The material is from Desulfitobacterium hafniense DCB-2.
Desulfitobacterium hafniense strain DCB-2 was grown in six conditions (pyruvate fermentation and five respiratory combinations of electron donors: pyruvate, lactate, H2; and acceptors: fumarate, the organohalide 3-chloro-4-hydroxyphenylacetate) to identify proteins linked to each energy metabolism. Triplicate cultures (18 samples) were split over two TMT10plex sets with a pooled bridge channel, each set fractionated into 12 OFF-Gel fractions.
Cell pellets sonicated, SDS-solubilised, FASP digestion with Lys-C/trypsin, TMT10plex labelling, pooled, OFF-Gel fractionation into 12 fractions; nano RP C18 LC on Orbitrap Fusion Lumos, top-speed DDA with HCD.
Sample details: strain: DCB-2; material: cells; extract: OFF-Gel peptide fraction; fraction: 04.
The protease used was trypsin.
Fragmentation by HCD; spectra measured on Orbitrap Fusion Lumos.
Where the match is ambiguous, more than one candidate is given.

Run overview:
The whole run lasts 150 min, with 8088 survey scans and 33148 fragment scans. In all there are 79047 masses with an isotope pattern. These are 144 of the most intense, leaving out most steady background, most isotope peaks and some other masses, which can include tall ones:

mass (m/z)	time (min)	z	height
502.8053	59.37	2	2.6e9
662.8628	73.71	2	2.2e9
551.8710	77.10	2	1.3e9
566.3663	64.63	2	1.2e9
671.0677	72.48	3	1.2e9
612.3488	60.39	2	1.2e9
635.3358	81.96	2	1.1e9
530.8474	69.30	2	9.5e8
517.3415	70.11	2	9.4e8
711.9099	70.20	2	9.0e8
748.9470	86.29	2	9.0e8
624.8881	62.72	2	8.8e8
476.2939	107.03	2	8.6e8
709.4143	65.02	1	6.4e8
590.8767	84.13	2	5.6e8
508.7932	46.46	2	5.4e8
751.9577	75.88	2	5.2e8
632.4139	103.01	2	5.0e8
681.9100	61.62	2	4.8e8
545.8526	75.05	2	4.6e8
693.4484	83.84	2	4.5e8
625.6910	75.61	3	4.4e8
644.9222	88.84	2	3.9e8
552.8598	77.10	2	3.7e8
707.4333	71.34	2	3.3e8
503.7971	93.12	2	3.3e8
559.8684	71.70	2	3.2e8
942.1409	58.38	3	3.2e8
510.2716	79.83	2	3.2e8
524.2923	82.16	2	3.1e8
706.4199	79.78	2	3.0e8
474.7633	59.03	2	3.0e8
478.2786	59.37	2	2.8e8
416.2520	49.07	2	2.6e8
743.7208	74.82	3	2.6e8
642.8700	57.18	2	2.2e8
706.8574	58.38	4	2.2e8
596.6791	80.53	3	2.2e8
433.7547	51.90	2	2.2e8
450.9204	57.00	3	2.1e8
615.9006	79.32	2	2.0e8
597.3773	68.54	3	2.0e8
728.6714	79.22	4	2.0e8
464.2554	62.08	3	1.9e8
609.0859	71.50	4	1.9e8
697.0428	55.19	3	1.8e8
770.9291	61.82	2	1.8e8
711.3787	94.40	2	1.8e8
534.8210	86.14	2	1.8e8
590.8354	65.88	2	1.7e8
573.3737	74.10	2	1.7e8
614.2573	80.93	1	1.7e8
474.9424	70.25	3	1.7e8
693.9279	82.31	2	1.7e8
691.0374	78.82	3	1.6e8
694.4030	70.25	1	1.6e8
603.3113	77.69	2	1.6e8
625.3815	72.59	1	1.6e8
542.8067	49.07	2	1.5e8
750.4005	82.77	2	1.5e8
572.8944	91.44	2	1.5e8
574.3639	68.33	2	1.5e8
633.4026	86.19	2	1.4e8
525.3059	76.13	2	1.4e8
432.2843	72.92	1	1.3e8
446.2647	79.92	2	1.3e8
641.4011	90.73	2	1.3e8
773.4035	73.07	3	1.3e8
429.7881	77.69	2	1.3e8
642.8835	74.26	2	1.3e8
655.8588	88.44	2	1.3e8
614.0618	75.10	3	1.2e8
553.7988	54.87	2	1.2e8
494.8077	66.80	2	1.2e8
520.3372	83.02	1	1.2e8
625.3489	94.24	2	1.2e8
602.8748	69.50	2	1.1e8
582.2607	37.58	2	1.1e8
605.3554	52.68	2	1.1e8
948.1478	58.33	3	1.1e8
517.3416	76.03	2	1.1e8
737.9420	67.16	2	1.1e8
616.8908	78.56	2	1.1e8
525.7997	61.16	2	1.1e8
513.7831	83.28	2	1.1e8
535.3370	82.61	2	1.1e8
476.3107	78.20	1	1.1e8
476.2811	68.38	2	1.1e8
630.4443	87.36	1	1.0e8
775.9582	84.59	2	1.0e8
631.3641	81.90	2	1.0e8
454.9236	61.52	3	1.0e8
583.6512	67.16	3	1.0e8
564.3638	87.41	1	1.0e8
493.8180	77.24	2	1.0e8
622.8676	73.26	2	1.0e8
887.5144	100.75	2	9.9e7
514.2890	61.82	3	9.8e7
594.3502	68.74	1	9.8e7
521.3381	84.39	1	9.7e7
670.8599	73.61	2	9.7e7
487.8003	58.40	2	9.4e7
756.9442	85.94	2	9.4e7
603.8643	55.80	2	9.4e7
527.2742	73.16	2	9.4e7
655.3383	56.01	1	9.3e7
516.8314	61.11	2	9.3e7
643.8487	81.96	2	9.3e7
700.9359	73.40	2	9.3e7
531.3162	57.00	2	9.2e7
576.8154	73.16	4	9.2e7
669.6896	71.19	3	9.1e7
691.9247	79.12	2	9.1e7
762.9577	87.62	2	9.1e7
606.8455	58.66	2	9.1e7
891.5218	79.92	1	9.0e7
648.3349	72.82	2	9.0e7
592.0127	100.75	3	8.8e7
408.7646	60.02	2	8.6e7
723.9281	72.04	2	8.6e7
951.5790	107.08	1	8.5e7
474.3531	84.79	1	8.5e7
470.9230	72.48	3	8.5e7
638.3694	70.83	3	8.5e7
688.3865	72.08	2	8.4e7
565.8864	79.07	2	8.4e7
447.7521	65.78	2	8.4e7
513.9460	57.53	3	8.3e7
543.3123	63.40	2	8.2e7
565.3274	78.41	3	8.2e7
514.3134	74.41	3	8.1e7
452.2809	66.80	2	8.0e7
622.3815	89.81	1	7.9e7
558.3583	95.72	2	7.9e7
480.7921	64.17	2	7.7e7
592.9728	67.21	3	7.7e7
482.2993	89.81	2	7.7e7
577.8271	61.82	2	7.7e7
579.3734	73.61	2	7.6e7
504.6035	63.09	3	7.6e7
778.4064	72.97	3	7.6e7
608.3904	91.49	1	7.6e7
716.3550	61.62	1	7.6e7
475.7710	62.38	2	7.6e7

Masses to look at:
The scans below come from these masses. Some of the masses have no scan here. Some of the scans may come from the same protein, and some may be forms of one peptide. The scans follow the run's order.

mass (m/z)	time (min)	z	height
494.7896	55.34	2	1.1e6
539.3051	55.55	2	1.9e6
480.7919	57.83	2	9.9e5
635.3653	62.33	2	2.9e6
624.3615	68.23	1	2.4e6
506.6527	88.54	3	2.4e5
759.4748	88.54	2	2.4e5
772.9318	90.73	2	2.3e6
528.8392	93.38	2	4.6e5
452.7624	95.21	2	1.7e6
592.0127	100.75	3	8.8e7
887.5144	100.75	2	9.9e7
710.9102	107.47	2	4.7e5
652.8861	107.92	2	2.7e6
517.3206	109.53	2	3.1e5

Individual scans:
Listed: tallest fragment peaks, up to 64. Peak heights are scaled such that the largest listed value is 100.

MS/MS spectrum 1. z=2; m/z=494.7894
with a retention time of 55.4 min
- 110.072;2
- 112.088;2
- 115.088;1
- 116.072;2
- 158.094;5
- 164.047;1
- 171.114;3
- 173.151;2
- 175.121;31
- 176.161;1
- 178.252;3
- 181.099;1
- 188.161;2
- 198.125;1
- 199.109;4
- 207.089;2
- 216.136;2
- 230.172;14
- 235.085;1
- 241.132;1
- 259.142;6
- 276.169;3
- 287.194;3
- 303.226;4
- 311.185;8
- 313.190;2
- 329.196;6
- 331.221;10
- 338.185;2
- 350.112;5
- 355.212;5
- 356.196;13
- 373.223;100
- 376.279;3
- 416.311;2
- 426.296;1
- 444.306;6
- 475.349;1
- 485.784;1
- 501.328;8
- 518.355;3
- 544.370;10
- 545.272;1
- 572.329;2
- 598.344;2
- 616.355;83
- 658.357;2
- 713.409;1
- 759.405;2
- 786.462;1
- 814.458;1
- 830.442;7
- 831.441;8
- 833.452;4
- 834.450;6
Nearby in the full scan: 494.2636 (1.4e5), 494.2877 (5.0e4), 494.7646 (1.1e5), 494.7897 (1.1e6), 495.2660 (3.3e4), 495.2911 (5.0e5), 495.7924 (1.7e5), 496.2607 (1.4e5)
Labelled peaks: R-NH3 immonium (112.088) | y1-NH3 (158.094) | internal LG (171.114) | y1 (175.121) | internal PT-H2O (181.099) | internal PT (199.109) | whole tag (230.172) | y2-NH3 (259.142) | y2 (276.169) | a1 (303.226) | b1 (331.221) | y3-H2O (355.212) | y3-NH3 (356.196) | y3 (373.223) | a2 (416.311) | b2-H2O (426.296) | b2 (444.306) | p-H2O^2+ (485.784) | b3 (501.328) | y5 (545.272) | b4-H2O (598.344) | b4 (616.355) | y6 (658.357) | b5 (713.409) | a6 (786.462) | b6 (814.458)
Likeliest peptide: [TMT6plex]-TLGDPTR [99%]
Source protein: Transcriptional regulator, ArsR family (Dhaf_0928, B8FYA4)

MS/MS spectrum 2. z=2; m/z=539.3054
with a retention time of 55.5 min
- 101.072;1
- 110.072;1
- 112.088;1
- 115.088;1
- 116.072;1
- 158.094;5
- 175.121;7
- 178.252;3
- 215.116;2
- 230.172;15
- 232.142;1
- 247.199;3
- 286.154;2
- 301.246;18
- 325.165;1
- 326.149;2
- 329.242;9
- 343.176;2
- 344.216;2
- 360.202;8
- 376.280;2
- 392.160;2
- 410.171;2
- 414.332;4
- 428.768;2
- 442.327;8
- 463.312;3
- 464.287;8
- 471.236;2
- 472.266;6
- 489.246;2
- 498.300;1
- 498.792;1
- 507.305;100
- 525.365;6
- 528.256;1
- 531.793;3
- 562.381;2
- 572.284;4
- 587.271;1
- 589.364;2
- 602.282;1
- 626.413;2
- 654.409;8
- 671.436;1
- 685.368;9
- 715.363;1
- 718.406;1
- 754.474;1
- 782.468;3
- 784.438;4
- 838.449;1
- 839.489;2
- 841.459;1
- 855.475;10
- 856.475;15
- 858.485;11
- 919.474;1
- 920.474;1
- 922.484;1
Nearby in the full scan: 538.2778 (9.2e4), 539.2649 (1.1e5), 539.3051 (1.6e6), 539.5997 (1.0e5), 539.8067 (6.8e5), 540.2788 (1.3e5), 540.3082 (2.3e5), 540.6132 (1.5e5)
Labelled peaks: Q immonium (101.072) | R-NH3 immonium (112.088) | y1-NH3 (158.094) | y1 (175.121) | y2-NH3 (215.116) | whole tag (230.172) | y2 (232.142) | a1 (301.246) | b1 (329.242) | y3-NH3 (343.176) | y3 (360.202) | a2 (414.332) | b2 (442.327) | y4-H2O (471.236) | y4 (489.246) | p-CH4SO^2+ (507.305) | b3-CH4SO (525.365) | y5-CH4SO (572.284) | b3 (589.364) | b4-CH4SO (654.409) | y6-CH4SO (685.368) | b4 (718.406) | b5-CH4SO (782.468) | b6-CH4SO (839.489)
Likeliest peptide: [TMT6plex]-VLM[Oxidation]EQGR [99%]
Source protein: uroporphyrinogen-III C-methyltransferase (Dhaf_3353, B8G2M1)

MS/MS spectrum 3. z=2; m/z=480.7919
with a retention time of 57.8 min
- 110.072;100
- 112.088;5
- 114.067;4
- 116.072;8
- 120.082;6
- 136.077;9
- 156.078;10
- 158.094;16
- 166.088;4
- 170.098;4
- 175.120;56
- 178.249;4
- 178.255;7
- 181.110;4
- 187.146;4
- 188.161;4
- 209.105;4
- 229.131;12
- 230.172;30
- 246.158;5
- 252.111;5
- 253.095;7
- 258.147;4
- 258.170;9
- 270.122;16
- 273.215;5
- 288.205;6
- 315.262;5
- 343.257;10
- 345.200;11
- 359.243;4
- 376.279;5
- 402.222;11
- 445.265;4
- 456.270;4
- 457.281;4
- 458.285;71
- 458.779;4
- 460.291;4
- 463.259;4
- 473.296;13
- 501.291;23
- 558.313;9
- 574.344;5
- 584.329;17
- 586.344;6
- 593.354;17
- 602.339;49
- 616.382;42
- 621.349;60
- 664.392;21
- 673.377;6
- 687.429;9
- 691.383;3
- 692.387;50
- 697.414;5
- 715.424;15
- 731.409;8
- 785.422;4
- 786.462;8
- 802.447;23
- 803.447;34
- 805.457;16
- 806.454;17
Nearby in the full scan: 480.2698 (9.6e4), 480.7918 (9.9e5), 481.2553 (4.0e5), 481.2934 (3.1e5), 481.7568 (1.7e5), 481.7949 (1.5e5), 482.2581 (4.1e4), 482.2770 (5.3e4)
Labelled peaks: R-NH3 immonium (112.088) | y1-NH3 (158.094) | y1 (175.120) | y2-NH3 (229.131) | whole tag (230.172) | y2 (246.158) | internal GVT (258.147) | b1 (345.200) | y3 (359.243) | b2 (402.222) | y4 (460.291) | a3 (473.296) | b3 (501.291) | a4 (574.344) | b4-H2O (584.329) | b4 (602.339) | y6 (616.382) | a5 (687.429) | b5-H2O (697.414) | b5 (715.424) | b6 (786.462)
Likeliest peptide: [TMT6plex]-DGVTIAR [99%]
Source protein: Chaperonin GroEL (groEL, B8FNT7)

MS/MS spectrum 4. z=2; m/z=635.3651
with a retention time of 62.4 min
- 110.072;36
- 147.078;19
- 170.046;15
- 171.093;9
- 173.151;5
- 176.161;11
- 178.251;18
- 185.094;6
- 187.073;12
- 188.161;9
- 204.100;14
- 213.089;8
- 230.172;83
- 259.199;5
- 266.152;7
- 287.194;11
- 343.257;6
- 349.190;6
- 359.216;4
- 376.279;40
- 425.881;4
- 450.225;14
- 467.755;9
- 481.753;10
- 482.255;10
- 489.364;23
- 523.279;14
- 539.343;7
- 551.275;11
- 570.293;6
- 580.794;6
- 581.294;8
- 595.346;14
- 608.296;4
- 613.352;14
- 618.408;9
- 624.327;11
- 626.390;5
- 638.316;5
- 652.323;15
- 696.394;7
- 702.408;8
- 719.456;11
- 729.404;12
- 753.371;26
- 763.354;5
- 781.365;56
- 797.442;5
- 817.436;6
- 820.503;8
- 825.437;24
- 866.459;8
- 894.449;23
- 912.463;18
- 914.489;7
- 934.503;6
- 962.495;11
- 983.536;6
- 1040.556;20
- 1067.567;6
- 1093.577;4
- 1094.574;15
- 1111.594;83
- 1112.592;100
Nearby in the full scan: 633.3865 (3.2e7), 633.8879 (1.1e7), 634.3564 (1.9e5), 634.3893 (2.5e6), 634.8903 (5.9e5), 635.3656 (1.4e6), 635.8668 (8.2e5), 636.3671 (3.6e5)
Labelled peaks: whole tag (230.172) | a1 (259.199) | b1 (287.194) | y1 (376.279) | b2 (450.225) | y2 (489.364) | a3 (523.279) | b3 (551.275) | y3 (618.408) | a4 (624.327) | b4 (652.323) | y4 (719.456) | a5 (753.371) | b5-H2O (763.354) | b5 (781.365) | y5 (820.503) | a6 (866.459) | b6 (894.449) | y6 (983.536)
Likeliest peptide: [TMT6plex]-GM[Dioxidation]TTELK[TMT6plex] [90%]
Source protein: Chaperonin GroEL (groEL, B8FNT7)

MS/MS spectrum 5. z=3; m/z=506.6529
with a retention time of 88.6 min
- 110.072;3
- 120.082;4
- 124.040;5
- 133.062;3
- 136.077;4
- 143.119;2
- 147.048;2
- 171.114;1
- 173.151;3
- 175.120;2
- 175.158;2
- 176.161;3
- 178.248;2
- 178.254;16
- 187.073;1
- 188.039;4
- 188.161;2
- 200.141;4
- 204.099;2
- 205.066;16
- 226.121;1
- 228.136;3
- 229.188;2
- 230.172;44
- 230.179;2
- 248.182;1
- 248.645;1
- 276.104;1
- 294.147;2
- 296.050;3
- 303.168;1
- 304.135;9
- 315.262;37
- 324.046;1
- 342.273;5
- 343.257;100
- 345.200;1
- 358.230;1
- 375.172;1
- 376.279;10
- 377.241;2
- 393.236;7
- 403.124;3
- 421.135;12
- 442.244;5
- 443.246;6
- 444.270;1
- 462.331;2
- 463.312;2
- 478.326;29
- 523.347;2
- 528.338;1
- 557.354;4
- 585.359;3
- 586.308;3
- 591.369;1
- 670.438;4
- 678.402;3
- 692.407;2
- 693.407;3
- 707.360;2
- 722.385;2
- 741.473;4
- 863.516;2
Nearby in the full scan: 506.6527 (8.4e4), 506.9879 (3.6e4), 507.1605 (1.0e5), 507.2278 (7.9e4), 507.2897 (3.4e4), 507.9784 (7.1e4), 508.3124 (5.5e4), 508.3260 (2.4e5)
Labelled peaks: whole tag (230.172) | b1 (345.200) | y1 (376.279) | b2 (444.270) | y2 (463.312) | b3 (557.354) | y4 (591.369) | b4 (670.438) | y5 (678.402) | b5 (741.473)
Likeliest peptide: [TMT6plex]-DVIIAVSGASK[TMT6plex] [90%]
Source protein: Transcriptional regulator, AbrB family (Dhaf_0133, B8FZB9)

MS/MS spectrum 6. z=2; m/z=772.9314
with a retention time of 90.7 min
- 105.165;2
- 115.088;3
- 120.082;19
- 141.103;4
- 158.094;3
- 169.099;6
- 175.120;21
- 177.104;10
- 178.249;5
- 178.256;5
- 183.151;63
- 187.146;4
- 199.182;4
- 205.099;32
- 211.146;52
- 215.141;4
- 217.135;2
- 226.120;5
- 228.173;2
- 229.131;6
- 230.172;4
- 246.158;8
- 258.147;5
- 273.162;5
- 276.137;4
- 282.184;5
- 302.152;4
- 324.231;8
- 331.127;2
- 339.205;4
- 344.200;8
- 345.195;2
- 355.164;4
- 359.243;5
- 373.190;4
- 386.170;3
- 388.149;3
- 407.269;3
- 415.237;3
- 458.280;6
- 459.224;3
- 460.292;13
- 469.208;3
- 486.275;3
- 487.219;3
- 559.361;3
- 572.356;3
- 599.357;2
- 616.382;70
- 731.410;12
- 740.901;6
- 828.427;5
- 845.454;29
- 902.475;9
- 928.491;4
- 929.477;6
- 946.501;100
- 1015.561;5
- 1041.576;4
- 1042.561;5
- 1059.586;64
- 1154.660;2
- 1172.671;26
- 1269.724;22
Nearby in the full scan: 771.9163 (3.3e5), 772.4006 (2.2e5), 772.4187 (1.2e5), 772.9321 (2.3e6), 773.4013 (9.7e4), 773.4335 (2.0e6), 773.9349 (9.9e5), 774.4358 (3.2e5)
Against scan 3, this peptide measures about 584.28 Da heavier. Shared peaks include scan 3's y1, y2, y3, y4 and y6. Shifted by that mass: scan 3's b1 to 929.477 (b9 here).
Labelled peaks: F immonium (120.082) | internal AP-CO (141.103) | y1-NH3 (158.094) | internal AP (169.099) | y1 (175.120) | a2 (177.104) | internal PL-CO (183.151) | internal IT-CO (187.146) | b2 (205.099) | internal PL (211.146) | internal IT (215.141) | internal GAP (226.120) | y2-NH3 (229.131) | y2 (246.158) | internal GVT (258.147) | b3 (276.137) | internal APL (282.184) | internal PLI (324.231) | internal TND (331.127) | internal GAPL (339.205) | a4 (345.195) | y3 (359.243) | b4 (373.190) | internal NDGV (386.170) | internal TNDG (388.149) | a5 (458.280) | y4 (460.292) | b5 (486.275) | y5 (559.361) | b6 (599.357) | y6 (616.382) | y7 (731.410) | y8-NH3 (828.427) | y8 (845.454) | y9-H2O (928.491) | b9 (929.477) | y9 (946.501) | y10-H2O (1041.576) | y10-NH3 (1042.561) | y10 (1059.586) | y11-H2O (1154.660) | y11 (1172.671) | y12 (1269.724)
Likeliest peptide: FGAPLITNDGVTIAR [99%]
Source protein: Chaperonin GroEL (groEL, B8FNT7)

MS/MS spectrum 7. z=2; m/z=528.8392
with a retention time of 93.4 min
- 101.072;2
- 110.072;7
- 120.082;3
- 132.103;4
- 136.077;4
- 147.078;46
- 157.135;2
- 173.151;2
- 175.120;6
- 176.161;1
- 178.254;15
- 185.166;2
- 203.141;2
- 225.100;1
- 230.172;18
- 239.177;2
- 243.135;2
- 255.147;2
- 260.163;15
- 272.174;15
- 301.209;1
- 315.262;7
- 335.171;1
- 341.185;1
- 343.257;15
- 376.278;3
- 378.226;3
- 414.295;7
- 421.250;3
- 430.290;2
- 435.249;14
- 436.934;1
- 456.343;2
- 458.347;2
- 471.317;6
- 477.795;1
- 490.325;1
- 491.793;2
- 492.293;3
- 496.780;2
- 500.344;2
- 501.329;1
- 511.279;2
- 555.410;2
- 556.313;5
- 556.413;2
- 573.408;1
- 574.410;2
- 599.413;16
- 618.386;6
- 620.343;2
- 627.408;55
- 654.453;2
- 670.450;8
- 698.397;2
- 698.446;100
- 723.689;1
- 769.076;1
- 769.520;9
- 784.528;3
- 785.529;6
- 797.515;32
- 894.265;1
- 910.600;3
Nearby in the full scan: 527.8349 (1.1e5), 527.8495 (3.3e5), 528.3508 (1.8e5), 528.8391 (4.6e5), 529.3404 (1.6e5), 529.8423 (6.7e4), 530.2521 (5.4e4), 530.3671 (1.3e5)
Labelled peaks: Q immonium (101.072) | y1 (147.078) | whole tag (230.172) | y2-NH3 (243.135) | y2 (260.163) | a1 (315.262) | b1 (343.257) | b2 (414.295) | b3 (471.317) | a5 (599.413) | b5 (627.408) | a6 (670.450) | b6 (698.446) | a7 (769.520) | b7 (797.515) | b8 (910.600)
Likeliest peptide: [TMT6plex]-LAGGVAVIQ [99%]
Source protein: Chaperonin GroEL (groEL, B8FNT7)

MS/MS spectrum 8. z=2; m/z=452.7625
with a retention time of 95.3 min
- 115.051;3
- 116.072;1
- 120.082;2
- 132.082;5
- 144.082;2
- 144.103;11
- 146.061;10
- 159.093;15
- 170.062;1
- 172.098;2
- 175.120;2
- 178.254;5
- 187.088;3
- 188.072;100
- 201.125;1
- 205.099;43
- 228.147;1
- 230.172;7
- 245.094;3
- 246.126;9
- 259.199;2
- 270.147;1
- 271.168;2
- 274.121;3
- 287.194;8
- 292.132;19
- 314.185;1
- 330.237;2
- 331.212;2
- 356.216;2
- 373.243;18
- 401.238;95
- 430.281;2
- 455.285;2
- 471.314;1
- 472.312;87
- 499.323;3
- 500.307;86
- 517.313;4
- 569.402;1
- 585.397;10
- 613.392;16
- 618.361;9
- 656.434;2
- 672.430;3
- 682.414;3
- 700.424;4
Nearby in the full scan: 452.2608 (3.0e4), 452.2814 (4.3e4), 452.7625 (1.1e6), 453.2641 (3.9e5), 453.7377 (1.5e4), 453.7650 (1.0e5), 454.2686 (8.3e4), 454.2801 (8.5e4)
Labelled peaks: no ion series assigned
Likeliest peptide: unassigned

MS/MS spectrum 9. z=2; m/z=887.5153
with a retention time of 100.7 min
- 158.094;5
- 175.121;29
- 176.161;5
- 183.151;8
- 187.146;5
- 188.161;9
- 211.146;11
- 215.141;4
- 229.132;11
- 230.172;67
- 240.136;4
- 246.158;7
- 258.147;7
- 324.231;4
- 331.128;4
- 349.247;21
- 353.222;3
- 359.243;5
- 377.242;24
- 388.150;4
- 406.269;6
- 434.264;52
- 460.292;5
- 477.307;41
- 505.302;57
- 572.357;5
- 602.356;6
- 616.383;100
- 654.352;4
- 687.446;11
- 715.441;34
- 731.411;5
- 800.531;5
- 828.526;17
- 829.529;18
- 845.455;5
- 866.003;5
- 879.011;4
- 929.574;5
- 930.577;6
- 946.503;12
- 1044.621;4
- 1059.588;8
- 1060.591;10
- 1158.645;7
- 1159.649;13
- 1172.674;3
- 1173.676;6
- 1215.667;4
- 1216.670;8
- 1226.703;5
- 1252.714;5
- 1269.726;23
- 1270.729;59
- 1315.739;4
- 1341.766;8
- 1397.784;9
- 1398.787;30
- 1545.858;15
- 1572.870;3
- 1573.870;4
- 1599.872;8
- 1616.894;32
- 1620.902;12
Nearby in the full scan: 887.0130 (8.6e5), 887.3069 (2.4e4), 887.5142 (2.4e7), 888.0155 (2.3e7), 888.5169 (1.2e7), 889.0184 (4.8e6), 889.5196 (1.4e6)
Relative to scan 6, the neutral mass is about 229.17 Da heavier. Recurring here: scan 6's y4, y6, y7, y8, y9, y10, y11 and y12. Moved by the same mass: that scan's b2 to 434.264, b3 to 505.302, b4 to 602.356, b5 to 715.441, b6 to 828.526.
Labelled peaks: y1-NH3 (158.094) | y1 (175.121) | internal PL-CO (183.151) | internal IT-CO (187.146) | internal PL (211.146) | internal IT (215.141) | y2-NH3 (229.132) | whole tag (230.172) | internal GVT-H2O (240.136) | y2 (246.158) | internal GVT (258.147) | internal PLI (324.231) | internal TND (331.128) | a1 (349.247) | y3 (359.243) | b1 (377.242) | internal TNDG (388.150) | a2 (406.269) | b2 (434.264) | y4 (460.292) | a3 (477.307) | b3 (505.302) | b4 (602.356) | y6 (616.383) | internal PLITND (654.352) | a5 (687.446) | b5 (715.441) | y7 (731.411) | a6 (800.531) | b6 (828.526) | b6 13C (829.529) | y8 (845.455) | b7 (929.574) | b7 13C (930.577) | y9 (946.503) | y10 (1059.588) | y10 13C (1060.591) | b9 (1158.645) | y11 (1172.674) | b10 (1215.667) | y12 (1269.726) | y14 (1397.784)
Likeliest peptide: [TMT6plex]-FGAPLITNDGVTIAR [99%]
Source protein: Chaperonin GroEL (groEL, B8FNT7)

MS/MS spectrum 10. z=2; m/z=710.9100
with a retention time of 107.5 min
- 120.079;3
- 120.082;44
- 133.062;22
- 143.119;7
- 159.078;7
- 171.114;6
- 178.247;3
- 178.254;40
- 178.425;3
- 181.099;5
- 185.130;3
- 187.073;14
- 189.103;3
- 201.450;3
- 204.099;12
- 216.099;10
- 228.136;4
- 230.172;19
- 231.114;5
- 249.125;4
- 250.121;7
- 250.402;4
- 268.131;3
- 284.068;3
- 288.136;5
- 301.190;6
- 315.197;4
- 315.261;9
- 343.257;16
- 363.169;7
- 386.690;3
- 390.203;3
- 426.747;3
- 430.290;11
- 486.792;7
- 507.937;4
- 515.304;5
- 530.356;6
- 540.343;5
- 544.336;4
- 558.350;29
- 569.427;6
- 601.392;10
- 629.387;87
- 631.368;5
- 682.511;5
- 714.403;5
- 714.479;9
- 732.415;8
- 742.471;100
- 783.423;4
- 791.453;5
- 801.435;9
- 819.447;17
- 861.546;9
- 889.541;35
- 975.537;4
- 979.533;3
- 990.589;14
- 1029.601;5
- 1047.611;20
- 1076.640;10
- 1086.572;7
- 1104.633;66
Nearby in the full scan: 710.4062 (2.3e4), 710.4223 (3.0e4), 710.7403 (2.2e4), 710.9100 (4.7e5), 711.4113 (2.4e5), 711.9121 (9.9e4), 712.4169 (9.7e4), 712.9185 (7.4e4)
Labelled peaks: F immonium (120.082) | y1 (133.062) | internal GI-CO (143.119) | internal TG (159.078) | internal GI (171.114) | internal AL (185.130) | y2-NH3 (187.073) | y2 (204.099) | internal SQ (216.099) | internal GGI (228.136) | whole tag (230.172) | internal FT-H2O (231.114) | internal FT (249.125) | a1 (315.261) | b1 (343.257) | internal FTGG (363.169) | b2 (430.290) | a3 (530.356) | b3-H2O (540.343) | b3 (558.350) | a4 (601.392) | b4 (629.387) | a5 (714.479) | b5 (742.471) | a6 (861.546) | b6 (889.541) | b7 (990.589) | b8-H2O (1029.601) | b8 (1047.611) | a9 (1076.640) | b9 (1104.633)
Likeliest peptide: [TMT6plex]-ISQALFTGGIAN [99%]
Source protein: Tyrosine--tRNA ligase (tyrS, B8G0N6)

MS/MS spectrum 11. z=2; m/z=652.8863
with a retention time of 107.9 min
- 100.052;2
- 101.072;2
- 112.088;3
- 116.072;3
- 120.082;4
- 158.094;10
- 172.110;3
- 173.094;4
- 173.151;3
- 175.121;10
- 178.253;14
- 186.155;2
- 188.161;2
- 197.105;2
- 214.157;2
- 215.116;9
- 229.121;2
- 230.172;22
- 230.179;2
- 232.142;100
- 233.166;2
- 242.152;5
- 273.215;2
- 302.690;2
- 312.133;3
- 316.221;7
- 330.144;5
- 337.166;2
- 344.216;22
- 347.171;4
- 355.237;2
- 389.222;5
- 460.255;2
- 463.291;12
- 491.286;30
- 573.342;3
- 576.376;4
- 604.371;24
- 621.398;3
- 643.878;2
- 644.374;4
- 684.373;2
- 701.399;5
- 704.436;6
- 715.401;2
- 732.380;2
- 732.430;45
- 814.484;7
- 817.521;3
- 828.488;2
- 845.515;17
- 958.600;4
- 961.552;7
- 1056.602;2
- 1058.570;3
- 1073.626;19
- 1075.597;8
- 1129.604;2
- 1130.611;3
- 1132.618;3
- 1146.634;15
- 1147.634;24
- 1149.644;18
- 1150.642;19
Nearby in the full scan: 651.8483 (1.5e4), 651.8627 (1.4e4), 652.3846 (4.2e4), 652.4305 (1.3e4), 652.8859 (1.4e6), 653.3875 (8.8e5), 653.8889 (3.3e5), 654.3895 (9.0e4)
Labelled peaks: Q immonium (101.072) | R-NH3 immonium (112.088) | F immonium (120.082) | y1-NH3 (158.094) | y1 (175.121) | internal LQ-CO (214.157) | y2-NH3 (215.116) | internal ID (229.121) | whole tag (230.172) | y2 (232.142) | internal LQ (242.152) | a1 (316.221) | y3-NH3 (330.144) | b1 (344.216) | y3 (347.171) | internal LQL (355.237) | internal FLQ (389.222) | y4 (460.255) | a2 (463.291) | b2 (491.286) | y5 (573.342) | a3 (576.376) | b3 (604.371) | p-H2O^2+ (643.878) | p-NH3^2+ (644.374) | y6-NH3 (684.373) | y6 (701.399) | a4 (704.436) | b4-NH3 (715.401) | b4 (732.430) | y7 (814.484) | a5 (817.521) | b5-NH3 (828.488) | b5 (845.515) | b6 (958.600) | y8 (961.552) | b7-NH3 (1056.602) | b7 (1073.626)
Likeliest peptide: [TMT6plex]-NFLQLIDGR [99%]
Source protein: uroporphyrinogen-III C-methyltransferase (Dhaf_3353, B8G2M1)

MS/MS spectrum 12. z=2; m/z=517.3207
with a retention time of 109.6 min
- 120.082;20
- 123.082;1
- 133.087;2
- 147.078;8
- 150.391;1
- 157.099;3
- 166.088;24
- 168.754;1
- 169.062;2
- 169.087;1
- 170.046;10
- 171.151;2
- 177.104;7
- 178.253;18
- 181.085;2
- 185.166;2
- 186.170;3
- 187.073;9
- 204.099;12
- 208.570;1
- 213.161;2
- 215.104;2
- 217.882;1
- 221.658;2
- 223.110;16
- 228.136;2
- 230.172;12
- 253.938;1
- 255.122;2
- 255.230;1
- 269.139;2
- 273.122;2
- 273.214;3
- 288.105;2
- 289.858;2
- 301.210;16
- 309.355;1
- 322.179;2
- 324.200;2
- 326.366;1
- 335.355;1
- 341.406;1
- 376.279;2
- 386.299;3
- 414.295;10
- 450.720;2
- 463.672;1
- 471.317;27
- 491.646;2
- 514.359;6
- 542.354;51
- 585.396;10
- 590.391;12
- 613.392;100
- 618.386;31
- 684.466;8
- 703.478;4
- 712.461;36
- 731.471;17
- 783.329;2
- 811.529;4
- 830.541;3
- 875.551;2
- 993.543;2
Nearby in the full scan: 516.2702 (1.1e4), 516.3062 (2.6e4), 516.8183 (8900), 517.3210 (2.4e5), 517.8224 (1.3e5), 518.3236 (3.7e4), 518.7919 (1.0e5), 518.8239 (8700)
Labelled peaks: F immonium (120.082) | internal VG (157.099) | y1 (166.088) | y2 (223.110) | whole tag (230.172) | a1 (273.214) | b1 (301.210) | y3 (322.179) | a2 (386.299) | b2 (414.295) | b3 (471.317) | a4 (514.359) | b4 (542.354) | a5 (585.396) | b5 (613.392) | a6 (684.466) | b6 (712.461) | b7 (811.529)
Likeliest peptide: [TMT6plex]-ALGAAVVGF [99%]
Source protein: Sporulation integral membrane protein YtvI (Dhaf_3703, B8FR32)

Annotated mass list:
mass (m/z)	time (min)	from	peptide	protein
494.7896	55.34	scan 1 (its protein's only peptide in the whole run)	[TMT6plex]-TLGDPTR	Transcriptional regulator, ArsR family (B8FYA4) (rests on one peptide)
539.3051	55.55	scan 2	[TMT6plex]-VLM[Oxidation]EQGR	uroporphyrinogen-III C-methyltransferase (B8G2M1)
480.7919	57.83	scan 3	[TMT6plex]-DGVTIAR	groEL
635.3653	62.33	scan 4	[TMT6plex]-GM[Dioxidation]TTELK[TMT6plex]	groEL
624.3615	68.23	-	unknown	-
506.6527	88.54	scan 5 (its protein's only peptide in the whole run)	[TMT6plex]-DVIIAVSGASK[TMT6plex]	Transcriptional regulator, AbrB family (B8FZB9) (rests on one peptide)
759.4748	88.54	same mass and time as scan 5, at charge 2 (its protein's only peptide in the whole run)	[TMT6plex]-DVIIAVSGASK[TMT6plex]	Transcriptional regulator, AbrB family (B8FZB9) (rests on one peptide)
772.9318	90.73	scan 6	FGAPLITNDGVTIAR	groEL
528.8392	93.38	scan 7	[TMT6plex]-LAGGVAVIQ	groEL
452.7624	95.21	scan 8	unknown	-
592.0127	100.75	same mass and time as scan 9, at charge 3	[TMT6plex]-FGAPLITNDGVTIAR	groEL
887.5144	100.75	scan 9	[TMT6plex]-FGAPLITNDGVTIAR	groEL
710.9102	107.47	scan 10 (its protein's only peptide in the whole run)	[TMT6plex]-ISQALFTGGIAN	tyrS (rests on one peptide)
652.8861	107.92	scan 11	[TMT6plex]-NFLQLIDGR	uroporphyrinogen-III C-methyltransferase (B8G2M1)
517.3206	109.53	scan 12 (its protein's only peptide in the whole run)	[TMT6plex]-ALGAAVVGF	Sporulation integral membrane protein YtvI (B8FR32) (rests on one peptide)

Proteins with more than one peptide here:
- Scans 2 and 11: 2 peptides of uroporphyrinogen-III C-methyltransferase (Dhaf_3353, B8G2M1). These scans cover residues 324-330 and 447-455 of its 504 residues.
- Scans 3, 4, 6, 7 and 9: 4 peptides of Chaperonin GroEL (groEL, B8FNT7). These scans cover residues 43-57, 180-186 and 370-378 of its 544 residues.